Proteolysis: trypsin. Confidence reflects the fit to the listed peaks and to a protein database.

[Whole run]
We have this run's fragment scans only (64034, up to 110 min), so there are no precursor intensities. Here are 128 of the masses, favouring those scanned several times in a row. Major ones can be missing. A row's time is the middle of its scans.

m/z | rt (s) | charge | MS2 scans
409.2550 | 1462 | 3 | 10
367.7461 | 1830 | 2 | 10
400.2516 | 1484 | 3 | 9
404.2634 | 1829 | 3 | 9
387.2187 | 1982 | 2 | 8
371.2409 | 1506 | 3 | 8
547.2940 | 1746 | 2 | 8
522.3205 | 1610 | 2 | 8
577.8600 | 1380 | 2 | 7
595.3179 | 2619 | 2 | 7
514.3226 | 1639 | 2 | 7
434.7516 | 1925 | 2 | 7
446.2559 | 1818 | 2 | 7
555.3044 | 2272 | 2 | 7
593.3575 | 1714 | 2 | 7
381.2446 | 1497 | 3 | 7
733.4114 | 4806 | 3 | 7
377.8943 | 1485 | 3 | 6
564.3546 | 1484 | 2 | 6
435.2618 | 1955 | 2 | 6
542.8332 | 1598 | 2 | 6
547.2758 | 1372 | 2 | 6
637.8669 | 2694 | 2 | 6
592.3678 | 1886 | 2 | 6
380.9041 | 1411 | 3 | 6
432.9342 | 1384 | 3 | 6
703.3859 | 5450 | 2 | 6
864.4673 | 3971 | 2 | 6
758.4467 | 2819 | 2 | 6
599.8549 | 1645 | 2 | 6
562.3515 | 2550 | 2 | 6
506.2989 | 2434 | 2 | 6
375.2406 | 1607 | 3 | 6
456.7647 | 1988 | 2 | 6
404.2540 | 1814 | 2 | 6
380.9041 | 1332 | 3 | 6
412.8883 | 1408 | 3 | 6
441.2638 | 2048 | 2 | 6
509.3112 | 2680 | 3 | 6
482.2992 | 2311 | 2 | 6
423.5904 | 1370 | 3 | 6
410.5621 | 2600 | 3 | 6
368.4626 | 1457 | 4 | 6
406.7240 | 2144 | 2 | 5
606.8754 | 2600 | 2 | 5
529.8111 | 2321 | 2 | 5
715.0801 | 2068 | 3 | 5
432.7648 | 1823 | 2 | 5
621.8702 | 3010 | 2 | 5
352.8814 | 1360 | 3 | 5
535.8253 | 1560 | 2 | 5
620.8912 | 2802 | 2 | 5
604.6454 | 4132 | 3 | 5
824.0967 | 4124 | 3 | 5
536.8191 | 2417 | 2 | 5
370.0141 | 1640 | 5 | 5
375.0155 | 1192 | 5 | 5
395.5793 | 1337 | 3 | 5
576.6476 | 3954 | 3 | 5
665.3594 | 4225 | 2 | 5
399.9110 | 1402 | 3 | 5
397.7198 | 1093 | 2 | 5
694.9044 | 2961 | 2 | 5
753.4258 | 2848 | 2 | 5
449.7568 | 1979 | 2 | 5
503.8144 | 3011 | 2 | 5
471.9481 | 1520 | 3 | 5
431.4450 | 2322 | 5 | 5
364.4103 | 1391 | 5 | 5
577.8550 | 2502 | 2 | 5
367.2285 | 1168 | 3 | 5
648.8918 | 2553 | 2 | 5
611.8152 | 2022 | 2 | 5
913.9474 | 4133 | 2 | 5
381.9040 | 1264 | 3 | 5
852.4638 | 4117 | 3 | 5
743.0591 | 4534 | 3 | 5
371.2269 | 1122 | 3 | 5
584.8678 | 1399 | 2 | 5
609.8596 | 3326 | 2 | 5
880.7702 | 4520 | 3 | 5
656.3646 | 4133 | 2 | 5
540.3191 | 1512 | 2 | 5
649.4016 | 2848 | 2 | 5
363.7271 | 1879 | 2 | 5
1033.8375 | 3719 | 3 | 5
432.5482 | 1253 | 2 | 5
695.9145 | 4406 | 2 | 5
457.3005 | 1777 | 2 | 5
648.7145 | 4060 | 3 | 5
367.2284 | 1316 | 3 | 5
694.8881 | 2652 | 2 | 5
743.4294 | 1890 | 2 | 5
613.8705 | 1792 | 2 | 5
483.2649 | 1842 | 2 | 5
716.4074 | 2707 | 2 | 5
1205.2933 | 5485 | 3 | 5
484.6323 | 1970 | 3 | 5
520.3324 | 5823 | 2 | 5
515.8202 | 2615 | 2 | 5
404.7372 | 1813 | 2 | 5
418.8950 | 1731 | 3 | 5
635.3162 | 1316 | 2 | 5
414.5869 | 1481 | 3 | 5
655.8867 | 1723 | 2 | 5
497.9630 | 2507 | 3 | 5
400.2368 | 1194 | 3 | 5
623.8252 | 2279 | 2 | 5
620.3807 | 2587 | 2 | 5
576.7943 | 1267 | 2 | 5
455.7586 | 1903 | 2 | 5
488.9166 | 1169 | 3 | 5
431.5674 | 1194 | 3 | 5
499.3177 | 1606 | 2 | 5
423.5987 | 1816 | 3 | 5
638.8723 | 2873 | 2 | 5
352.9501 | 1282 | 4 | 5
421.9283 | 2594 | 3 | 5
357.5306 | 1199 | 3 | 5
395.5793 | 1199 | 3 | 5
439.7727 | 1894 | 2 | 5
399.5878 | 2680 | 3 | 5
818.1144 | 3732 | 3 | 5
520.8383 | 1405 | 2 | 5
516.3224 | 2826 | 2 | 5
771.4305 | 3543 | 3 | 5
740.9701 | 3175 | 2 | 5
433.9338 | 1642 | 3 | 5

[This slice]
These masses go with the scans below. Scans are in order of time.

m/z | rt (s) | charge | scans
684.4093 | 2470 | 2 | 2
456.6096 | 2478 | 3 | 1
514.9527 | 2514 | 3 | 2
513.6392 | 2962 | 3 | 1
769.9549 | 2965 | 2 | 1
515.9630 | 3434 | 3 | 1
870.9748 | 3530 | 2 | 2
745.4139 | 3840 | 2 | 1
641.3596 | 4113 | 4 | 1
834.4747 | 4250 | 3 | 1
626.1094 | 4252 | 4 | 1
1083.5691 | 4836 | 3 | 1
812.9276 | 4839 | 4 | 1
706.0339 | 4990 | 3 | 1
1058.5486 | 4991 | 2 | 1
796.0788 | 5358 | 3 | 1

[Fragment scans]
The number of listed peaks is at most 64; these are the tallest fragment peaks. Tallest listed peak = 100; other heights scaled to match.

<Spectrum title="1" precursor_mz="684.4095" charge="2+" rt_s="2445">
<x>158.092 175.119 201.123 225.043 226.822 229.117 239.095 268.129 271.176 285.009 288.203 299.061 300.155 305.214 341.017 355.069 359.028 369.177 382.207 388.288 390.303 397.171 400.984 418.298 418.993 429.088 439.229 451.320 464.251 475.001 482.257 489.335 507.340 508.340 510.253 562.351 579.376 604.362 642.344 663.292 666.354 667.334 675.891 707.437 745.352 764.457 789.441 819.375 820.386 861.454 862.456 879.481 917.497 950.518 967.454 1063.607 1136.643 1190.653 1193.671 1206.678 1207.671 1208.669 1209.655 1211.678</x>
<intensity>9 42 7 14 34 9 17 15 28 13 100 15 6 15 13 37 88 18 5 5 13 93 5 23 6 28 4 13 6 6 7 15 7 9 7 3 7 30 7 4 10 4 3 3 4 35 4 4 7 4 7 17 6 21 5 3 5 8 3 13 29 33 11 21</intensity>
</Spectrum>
Candidates, best first:
1) [TMTpro]-IADGQQK[TMTpro] (prob. 0.99)
Peak annotations:
cleaved tag	305.214
a1	390.303
b1	418.298
y1	451.320
b2	489.335
y2-NH3	562.351
y2	579.376
b3	604.362
prec-NH3++	675.891
y3	707.437
y4	764.457
b5	789.441
y5-NH3	862.456
y5	879.481
b6	917.497
y6	950.518

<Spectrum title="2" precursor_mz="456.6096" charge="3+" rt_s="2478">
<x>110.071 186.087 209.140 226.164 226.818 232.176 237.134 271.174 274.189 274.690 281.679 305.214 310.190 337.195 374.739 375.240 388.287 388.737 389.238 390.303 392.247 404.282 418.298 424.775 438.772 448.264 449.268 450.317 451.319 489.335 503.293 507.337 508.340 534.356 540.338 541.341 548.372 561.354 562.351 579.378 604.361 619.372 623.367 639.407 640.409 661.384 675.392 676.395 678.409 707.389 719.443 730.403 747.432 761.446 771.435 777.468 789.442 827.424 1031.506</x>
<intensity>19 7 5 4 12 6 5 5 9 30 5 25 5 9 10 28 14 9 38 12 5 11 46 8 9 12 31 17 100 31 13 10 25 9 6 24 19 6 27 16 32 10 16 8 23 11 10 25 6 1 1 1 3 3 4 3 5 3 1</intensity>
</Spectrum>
Same neutral mass as scan 1, at another charge. Recurring here: that scan's b1, b2, b3, b5, y1 and y2.
Candidates, best first:
1) [TMTpro]-IADGQQK[TMTpro] (prob. 0.98)
Peak annotations:
y1++	226.164
y2-NH3++	281.679
cleaved tag	305.214
a1	390.303
b1	418.298
y1	451.319
b2	489.335
y2-NH3	562.351
y2	579.378
b3	604.361
b4	661.384
y4-NH3	747.432
a5	761.446
b5-H2O	771.435
b5	789.442

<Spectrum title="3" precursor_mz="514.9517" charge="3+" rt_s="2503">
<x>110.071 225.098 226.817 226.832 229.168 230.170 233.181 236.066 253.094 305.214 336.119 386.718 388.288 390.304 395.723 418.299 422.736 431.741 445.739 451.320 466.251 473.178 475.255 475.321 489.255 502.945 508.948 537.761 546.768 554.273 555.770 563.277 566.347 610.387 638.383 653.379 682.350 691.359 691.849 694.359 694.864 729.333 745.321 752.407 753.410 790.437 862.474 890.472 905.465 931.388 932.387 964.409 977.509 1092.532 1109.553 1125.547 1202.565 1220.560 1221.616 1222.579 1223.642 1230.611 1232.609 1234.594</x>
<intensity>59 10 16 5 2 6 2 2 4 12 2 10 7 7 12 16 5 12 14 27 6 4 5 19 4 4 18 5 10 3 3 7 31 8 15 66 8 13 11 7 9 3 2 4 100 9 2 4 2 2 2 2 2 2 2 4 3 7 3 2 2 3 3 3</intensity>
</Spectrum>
Candidates, best first:
1) [TMTpro]-IGYDHSDK[TMTpro] (prob. 0.99)
Peak annotations:
immonium H	110.071
internal-HS	225.098
internal-DH	253.094
cleaved tag	305.214
internal-GYD	336.119
y4-H2O++	386.718
a1	390.304
y4++	395.723
b1	418.299
b5++	445.739
y1	451.320
internal-GYDH	473.178
b2	475.321
b6++	489.255
prec-H2O+++	508.948
b7-H2O++	537.761
b7++	546.768
y7-H2O++	554.273
y7++	563.277
y2	566.347
a3	610.387
b3	638.383
y3	653.379
b4	753.410
y4	790.437
a5	862.474
b5	890.472
y5	905.465
b6	977.509
b7	1092.532
y7	1125.547

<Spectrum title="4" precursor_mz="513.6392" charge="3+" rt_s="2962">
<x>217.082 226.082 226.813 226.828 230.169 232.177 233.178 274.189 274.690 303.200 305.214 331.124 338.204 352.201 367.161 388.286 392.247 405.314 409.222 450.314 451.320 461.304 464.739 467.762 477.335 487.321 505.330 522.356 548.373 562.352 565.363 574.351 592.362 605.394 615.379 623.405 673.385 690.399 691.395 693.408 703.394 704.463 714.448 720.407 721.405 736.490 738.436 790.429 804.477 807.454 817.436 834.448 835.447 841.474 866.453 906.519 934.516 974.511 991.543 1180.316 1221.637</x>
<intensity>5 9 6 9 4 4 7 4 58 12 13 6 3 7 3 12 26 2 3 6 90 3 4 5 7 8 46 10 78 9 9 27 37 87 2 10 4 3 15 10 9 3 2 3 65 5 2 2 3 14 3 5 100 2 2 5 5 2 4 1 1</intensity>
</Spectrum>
Candidates, best first:
1) [TMTpro]-SISENVGPK[TMTpro] (prob. 0.99)
Peak annotations:
internal-SE	217.082
y2++	274.690
y3++	303.200
cleaved tag	305.214
internal-SEN	331.124
b1	392.247
y1	451.320
a2	477.335
b2-H2O	487.321
b2	505.330
y2	548.373
b3-H2O	574.351
b3	592.362
y3	605.394
a4	693.408
b4-H2O	703.394
y4	704.463
b4	721.405
a5	807.454
b5-H2O	817.436
b5	835.447
a6	906.519
b6	934.516
b7-NH3	974.511
b7	991.543

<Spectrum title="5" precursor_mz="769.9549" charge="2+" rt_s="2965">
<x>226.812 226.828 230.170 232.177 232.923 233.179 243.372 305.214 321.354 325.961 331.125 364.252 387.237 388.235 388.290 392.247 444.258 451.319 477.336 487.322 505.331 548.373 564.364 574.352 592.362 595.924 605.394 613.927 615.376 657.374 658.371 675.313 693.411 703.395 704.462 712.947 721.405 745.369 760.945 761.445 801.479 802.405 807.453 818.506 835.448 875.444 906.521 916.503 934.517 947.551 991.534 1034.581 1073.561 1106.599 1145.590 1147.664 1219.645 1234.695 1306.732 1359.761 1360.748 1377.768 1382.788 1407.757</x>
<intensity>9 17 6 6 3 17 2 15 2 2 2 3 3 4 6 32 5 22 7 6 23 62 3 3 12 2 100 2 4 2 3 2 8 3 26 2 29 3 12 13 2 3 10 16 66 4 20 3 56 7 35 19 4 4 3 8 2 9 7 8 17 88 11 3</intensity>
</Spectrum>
Same neutral mass as scan 4, at another charge and at about the same time. Shared peaks include scan 4's b4, b5, b6, b7, y1, y2, y3 and y4.
Candidates, best first:
1) [TMTpro]-SISENVGPK[TMTpro] (prob. 0.99)
Peak annotations:
cleaved tag	305.214
internal-SEN	331.125
a1	364.252
b1	392.247
y1	451.319
a2	477.336
b2-H2O	487.322
b2	505.331
y2	548.373
a3	564.364
b3-H2O	574.352
b3	592.362
y3	605.394
a4	693.411
b4-H2O	703.395
y4	704.462
b4	721.405
prec-H2O++	760.945
prec-NH3++	761.445
y5-NH3	801.479
a5	807.453
y5	818.506
b5	835.448
a6	906.521
b6-H2O	916.503
b6	934.517
y6	947.551
b7	991.534
y7	1034.581
y8	1147.664

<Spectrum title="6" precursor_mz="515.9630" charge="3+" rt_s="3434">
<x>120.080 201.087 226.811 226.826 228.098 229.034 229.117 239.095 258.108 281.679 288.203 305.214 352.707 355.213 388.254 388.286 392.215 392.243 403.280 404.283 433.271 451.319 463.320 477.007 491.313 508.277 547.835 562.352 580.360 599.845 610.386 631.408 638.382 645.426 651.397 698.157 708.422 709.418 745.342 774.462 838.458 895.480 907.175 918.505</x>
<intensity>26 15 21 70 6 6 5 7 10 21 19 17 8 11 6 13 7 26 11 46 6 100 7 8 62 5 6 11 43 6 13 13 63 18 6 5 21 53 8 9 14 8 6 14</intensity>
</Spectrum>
Candidates, best first:
1) [TMTpro]-SVFAEGAEK[TMTpro] (prob. 0.99)
Peak annotations:
immonium F	120.080
internal-AE	201.087
internal-AEG	258.108
y2-H2O++	281.679
cleaved tag	305.214
b1	392.243
y1	451.319
a2	463.320
b2	491.313
y2-H2O	562.352
y2	580.360
a3	610.386
b3	638.382
y3	651.397
y4	708.422
b4	709.418
b5	838.458
b6	895.480

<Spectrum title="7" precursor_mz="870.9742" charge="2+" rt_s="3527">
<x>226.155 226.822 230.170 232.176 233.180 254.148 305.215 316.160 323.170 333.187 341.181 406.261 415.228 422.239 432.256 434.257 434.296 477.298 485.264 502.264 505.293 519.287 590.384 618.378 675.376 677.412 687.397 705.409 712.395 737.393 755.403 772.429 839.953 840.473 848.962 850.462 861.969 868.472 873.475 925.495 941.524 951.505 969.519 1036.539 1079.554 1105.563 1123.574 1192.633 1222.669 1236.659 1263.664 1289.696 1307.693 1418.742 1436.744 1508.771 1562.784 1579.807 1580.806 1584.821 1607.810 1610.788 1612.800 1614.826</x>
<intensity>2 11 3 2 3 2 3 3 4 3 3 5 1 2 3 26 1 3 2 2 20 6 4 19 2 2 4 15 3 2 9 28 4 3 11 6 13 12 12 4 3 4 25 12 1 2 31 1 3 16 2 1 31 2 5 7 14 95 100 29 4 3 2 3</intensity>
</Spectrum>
Candidates, best first:
1) [TMTpro]-EALSYTPGVSVGTR (prob. 0.99)
Peak annotations:
internal-PGV	254.148
cleaved tag	305.215
y3-NH3	316.160
y3	333.187
internal-PGVS	341.181
a1	406.261
y4-NH3	415.228
y4	432.256
b1	434.257
a2	477.298
y5-NH3	502.264
b2	505.293
y5	519.287
a3	590.384
b3	618.378
y7	675.376
a4	677.412
b4-H2O	687.397
b4	705.409
y8-NH3	755.403
y8	772.429
a5	840.473
b5-H2O	850.462
prec-H2O++	861.969
b5	868.472
y9	873.475
a6	941.524
b6-H2O	951.505
b6	969.519
y10	1036.539
b9	1222.669
y12	1236.659
y13	1307.693

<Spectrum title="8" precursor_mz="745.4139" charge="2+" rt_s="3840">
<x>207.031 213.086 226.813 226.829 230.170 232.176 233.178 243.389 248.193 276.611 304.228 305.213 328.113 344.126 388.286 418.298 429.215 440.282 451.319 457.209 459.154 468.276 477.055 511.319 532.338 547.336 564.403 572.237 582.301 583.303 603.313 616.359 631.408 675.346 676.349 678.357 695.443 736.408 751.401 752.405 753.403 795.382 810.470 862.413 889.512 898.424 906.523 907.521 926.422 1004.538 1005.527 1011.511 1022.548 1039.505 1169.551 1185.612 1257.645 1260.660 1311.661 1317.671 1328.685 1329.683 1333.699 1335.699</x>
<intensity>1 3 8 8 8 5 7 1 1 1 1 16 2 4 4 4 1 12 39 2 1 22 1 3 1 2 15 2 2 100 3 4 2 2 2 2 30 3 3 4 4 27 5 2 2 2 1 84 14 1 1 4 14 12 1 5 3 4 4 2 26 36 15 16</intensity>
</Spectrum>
Candidates, best first:
1) [TMTpro]-YDPDMLK[TMTpro] (prob. 0.99)
Peak annotations:
internal-DP	213.086
cleaved tag	305.213
internal-DPD	328.113
internal-PDM	344.126
a1	440.282
y1	451.319
internal-PDML	457.209
internal-DPDM	459.154
b1	468.276
y2	564.403
b2	583.303
y3	695.443
prec-H2O++	736.408
b4	795.382
y4	810.470
y5-H2O	889.512
a5	898.424
y5	907.521
b5	926.422
y6-H2O	1004.538
y6-NH3	1005.527
a6	1011.511
y6	1022.548
b6	1039.505

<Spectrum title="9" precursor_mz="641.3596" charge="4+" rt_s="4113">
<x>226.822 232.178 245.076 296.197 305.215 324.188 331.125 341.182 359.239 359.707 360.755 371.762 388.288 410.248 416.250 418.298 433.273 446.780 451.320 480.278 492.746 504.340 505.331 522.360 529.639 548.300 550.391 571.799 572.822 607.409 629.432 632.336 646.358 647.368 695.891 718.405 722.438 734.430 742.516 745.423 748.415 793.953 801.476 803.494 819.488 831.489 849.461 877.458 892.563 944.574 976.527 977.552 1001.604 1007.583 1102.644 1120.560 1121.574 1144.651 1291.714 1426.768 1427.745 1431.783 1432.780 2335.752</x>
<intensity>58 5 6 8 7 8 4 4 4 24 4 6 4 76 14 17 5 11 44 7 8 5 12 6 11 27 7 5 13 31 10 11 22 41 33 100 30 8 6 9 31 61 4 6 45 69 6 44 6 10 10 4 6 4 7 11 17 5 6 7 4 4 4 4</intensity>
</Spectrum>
Candidates, best first:
1) [TMTpro]-LSQDEVPVVFHDGDLK[TMTpro]R (prob. 0.99)
Peak annotations:
internal-VPV	296.197
cleaved tag	305.215
internal-SQD	331.125
y3++	360.755
b1	418.298
y5++	446.780
b2	505.331
y11+++	529.639
y7++	572.822
y8++	646.358
y9++	695.891
y10++	745.423
b4	748.415
y11++	793.953
a5	849.461
b5	877.458
y5	892.563
b6	976.527
y6	1007.583
y7	1144.651
y8	1291.714
Another precursor seems to contribute: [TMTpro]-GADVALIGTPDGVK[TMTpro] (3+), giving b2 433.273, y1 451.320, b3 548.300, y2 550.391, y3 607.409, b4 647.368, b5 718.405, y4 722.438, y5 819.488, b6 831.489, b7 944.574, y7 977.552, b9 1102.644

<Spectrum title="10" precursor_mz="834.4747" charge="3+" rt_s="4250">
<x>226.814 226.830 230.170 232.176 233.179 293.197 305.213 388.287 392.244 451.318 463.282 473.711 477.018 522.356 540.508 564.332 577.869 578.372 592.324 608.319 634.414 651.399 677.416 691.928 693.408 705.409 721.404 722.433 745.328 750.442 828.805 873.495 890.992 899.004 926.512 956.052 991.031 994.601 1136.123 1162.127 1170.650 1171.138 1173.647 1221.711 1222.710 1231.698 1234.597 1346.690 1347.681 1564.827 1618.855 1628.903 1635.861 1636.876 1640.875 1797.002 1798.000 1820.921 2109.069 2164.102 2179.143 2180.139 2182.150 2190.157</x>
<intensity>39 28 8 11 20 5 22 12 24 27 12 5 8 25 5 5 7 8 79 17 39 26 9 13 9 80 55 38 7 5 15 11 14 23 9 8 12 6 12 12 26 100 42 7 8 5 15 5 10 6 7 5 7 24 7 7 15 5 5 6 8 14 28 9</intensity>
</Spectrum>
Candidates, best first:
1) [TMTpro]-SAELPAMDDLK[TMTpro]AEAK[TMTpro] (prob. 0.99)
Peak annotations:
cleaved tag	305.213
b1	392.244
y1	451.318
b2	463.282
y2	522.356
a3	564.332
y5++	577.869
y5++ 13C	578.372
b3	592.324
y6++	634.414
y3	651.399
a4	677.416
y7++	691.928
b4	705.409
y4	722.433
prec-NH3+++	828.805
b6	873.495
y11++	899.004
b9	1234.597
b10	1347.681
y9	1628.903
y11	1797.002

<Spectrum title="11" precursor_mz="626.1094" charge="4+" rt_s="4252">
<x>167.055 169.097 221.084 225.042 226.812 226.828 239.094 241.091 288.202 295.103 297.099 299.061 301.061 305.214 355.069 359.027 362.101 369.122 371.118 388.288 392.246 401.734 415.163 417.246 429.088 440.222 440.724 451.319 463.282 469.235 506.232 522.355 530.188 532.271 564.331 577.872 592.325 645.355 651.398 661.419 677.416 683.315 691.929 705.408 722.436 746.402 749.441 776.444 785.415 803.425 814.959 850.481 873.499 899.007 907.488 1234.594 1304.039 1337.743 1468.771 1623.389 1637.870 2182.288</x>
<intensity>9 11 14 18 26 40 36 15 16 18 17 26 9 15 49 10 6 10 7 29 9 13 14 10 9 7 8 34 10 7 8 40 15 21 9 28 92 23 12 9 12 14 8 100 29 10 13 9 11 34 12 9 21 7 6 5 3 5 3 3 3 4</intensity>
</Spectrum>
The same neutral mass as scan 10, at another charge and at about the same time. Recurring here: scan 10's b9, y1, y2, y3, y4, y5++, y7++ and y11++.
Candidates, best first:
1) [TMTpro]-SAELPAMDDLK[TMTpro]AEAK[TMTpro] (prob. 0.99)
Peak annotations:
internal-PA	169.097
cleaved tag	305.214
internal-MDD	362.101
b1	392.246
internal-PAMD	415.163
y1	451.319
b2	463.282
y2	522.355
internal-PAMDD	530.188
a3	564.331
y5++	577.872
b3	592.325
y3	651.398
internal-DLK[TMTpro]	661.419
a4	677.416
y7++	691.929
b4	705.408
y4	722.436
y8++	749.441
internal-DDLK[TMTpro]	776.444
y9++	814.959
y10++	850.481
b6	873.499
y11++	899.007
b9	1234.594

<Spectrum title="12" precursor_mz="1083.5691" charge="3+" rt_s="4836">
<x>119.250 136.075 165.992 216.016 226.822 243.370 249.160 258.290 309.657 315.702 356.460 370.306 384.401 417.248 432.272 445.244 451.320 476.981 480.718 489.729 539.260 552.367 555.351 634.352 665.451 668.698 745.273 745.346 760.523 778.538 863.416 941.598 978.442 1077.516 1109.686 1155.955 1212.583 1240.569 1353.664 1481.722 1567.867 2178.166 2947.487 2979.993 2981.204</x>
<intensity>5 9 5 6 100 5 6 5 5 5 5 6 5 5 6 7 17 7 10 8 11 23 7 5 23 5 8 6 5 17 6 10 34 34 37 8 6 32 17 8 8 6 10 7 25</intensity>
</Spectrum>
Candidates, best first:
1) [TMTpro]-GTGGGNDDVYIQSIGNTGEPAYILTK[TMTpro] (prob. 0.99)
Peak annotations:
immonium Y	136.075
internal-PAYI	445.244
y1	451.320
y2	552.367
y7++	555.351
b5	634.352
y3	665.451
y4-H2O	760.523
y4	778.538
b7	863.416
y5	941.598
b8	978.442
b9	1077.516
y7	1109.686
a10	1212.583
b10	1240.569
b11	1353.664
b12	1481.722
y12	1567.867

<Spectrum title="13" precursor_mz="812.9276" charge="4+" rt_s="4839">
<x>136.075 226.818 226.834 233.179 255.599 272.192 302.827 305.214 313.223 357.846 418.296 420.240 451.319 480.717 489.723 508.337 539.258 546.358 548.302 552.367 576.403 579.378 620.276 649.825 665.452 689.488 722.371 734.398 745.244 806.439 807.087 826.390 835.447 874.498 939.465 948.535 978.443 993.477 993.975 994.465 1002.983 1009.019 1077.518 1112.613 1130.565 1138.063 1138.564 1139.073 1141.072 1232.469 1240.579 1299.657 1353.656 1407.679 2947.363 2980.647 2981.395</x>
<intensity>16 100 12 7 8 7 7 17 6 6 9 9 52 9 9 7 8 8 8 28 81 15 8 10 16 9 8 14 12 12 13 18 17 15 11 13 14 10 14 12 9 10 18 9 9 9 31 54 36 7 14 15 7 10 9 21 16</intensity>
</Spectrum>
Same neutral mass as scan 12, in a different charge state and at about the same time. Shared peaks include scan 12's b8, b9, b10, b11, y1, y2 and y3.
Candidates, best first:
1) [TMTpro]-GTGGGNDDVYIQSIGNTGEPAYILTK[TMTpro] (prob. 0.90)
Peak annotations:
immonium Y	136.075
cleaved tag	305.214
y1	451.319
y2	552.367
y3	665.452
y15++	948.535
b8	978.443
b9	1077.518
b10	1240.579
y21-NH3++	1299.657
b11	1353.656

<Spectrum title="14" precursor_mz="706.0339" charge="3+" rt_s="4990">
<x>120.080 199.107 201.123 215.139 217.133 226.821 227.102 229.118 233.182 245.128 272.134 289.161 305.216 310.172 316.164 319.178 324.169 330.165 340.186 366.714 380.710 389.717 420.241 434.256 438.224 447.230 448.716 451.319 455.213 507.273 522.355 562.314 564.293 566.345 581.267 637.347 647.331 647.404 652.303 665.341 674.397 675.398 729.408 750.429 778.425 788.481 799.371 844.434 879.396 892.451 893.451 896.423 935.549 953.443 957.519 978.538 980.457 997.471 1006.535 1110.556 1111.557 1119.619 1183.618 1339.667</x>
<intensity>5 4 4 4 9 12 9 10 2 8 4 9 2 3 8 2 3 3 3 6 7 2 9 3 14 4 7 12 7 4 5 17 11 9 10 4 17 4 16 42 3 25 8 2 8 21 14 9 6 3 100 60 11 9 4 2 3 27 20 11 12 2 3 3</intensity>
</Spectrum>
Candidates, best first:
1) [TMTpro]-DSGTIDIITPFAYENR (prob. 0.99)
Peak annotations:
immonium F	120.080
internal-TP	199.107
internal-ID-CO	201.123
internal-TI	215.139
internal-PF-CO	217.133
internal-ID	229.118
internal-PF	245.128
y2-NH3	272.134
y2	289.161
cleaved tag	305.216
internal-PFA	316.164
internal-TID	330.165
b1	420.241
y7++	448.716
b2	507.273
b3	564.293
y4	581.267
a4	637.347
b4-H2O	647.331
y5	652.303
b4	665.341
a5	750.429
b5	778.425
y6	799.371
y7-NH3	879.396
b6	893.451
y7	896.423
a7	978.538
y8	997.471
b7	1006.535
y9	1110.556
y9 13C	1111.557
b8	1119.619
Another precursor seems to contribute: [TMTpro]-EQIIFPEIDYDK[TMTpro] (3+), giving y1 451.319, b2 562.314, y2 566.345, b3 675.398, y3 729.408, b4 788.481, y4 844.434, b5 935.549, y5 957.519, y7 1183.618

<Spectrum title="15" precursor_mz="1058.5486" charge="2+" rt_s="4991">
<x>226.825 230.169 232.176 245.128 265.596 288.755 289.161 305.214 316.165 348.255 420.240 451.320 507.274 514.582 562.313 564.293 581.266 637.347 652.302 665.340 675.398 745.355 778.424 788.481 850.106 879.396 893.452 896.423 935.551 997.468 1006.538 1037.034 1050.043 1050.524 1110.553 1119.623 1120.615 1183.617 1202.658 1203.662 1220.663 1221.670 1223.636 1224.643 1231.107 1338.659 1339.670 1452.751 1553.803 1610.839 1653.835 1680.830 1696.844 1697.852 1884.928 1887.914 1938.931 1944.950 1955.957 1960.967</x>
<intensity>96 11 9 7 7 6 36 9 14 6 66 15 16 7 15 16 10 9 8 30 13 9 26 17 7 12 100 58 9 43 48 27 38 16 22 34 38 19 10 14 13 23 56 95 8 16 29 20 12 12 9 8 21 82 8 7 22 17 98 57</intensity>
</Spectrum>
Same neutral mass as scan 14, at another charge and at about the same time. The peaks in common include that scan's b7, b8, y2, y4, y5, y7, y8 and y9.
Candidates, best first:
1) [TMTpro]-DSGTIDIITPFAYENR (prob. 0.99)
Peak annotations:
internal-PF	245.128
y2	289.161
cleaved tag	305.214
internal-PFA	316.165
b1	420.240
b2	507.274
b3	564.293
y4	581.266
a4	637.347
y5	652.302
b4	665.340
b5	778.424
y7-NH3	879.396
b6	893.452
y7	896.423
y8	997.468
b7	1006.538
y9	1110.553
b8	1119.623
b9-H2O	1202.658
b9-H2O 13C	1203.662
b9	1220.663
y10	1223.636
y11	1338.659
y15	1696.844

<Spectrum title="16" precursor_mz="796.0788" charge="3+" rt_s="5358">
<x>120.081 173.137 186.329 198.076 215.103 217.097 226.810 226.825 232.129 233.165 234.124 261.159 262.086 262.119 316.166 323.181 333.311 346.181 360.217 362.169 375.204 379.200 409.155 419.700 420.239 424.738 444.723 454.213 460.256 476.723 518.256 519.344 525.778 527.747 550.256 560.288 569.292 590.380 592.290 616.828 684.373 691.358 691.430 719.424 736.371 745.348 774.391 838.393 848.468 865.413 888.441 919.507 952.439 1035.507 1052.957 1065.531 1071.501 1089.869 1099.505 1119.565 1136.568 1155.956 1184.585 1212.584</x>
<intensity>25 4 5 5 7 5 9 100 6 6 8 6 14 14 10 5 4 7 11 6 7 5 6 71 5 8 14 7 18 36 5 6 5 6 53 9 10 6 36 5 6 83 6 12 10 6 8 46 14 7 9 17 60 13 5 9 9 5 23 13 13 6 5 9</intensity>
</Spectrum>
Candidates, best first:
1) [TMTpro]-LTAEEAMSLAISEAYQGAAR (prob. 0.99)
Peak annotations:
y9++	476.723
b2	519.344
b3	590.380
a4	691.430
b4	719.424
y7	736.371
b5	848.468
y8	865.413
b6	919.507
y9	952.439
y10	1065.531
b8-H2O	1119.565
y11	1136.568

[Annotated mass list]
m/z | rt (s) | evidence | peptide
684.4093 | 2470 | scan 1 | [TMTpro]-IADGQQK[TMTpro]
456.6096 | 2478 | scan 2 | [TMTpro]-IADGQQK[TMTpro]
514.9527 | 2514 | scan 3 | [TMTpro]-IGYDHSDK[TMTpro]
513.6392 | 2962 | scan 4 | [TMTpro]-SISENVGPK[TMTpro]
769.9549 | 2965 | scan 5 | [TMTpro]-SISENVGPK[TMTpro]
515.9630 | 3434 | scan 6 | [TMTpro]-SVFAEGAEK[TMTpro]
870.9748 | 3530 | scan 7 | [TMTpro]-EALSYTPGVSVGTR
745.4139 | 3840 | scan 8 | [TMTpro]-YDPDMLK[TMTpro]
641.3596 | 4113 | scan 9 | [TMTpro]-LSQDEVPVVFHDGDLK[TMTpro]R
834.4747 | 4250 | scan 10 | [TMTpro]-SAELPAMDDLK[TMTpro]AEAK[TMTpro]
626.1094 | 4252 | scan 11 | [TMTpro]-SAELPAMDDLK[TMTpro]AEAK[TMTpro]
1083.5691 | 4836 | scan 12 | [TMTpro]-GTGGGNDDVYIQSIGNTGEPAYILTK[TMTpro]
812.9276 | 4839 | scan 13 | [TMTpro]-GTGGGNDDVYIQSIGNTGEPAYILTK[TMTpro]
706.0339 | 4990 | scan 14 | [TMTpro]-DSGTIDIITPFAYENR
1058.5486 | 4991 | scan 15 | [TMTpro]-DSGTIDIITPFAYENR
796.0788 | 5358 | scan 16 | [TMTpro]-LTAEEAMSLAISEAYQGAAR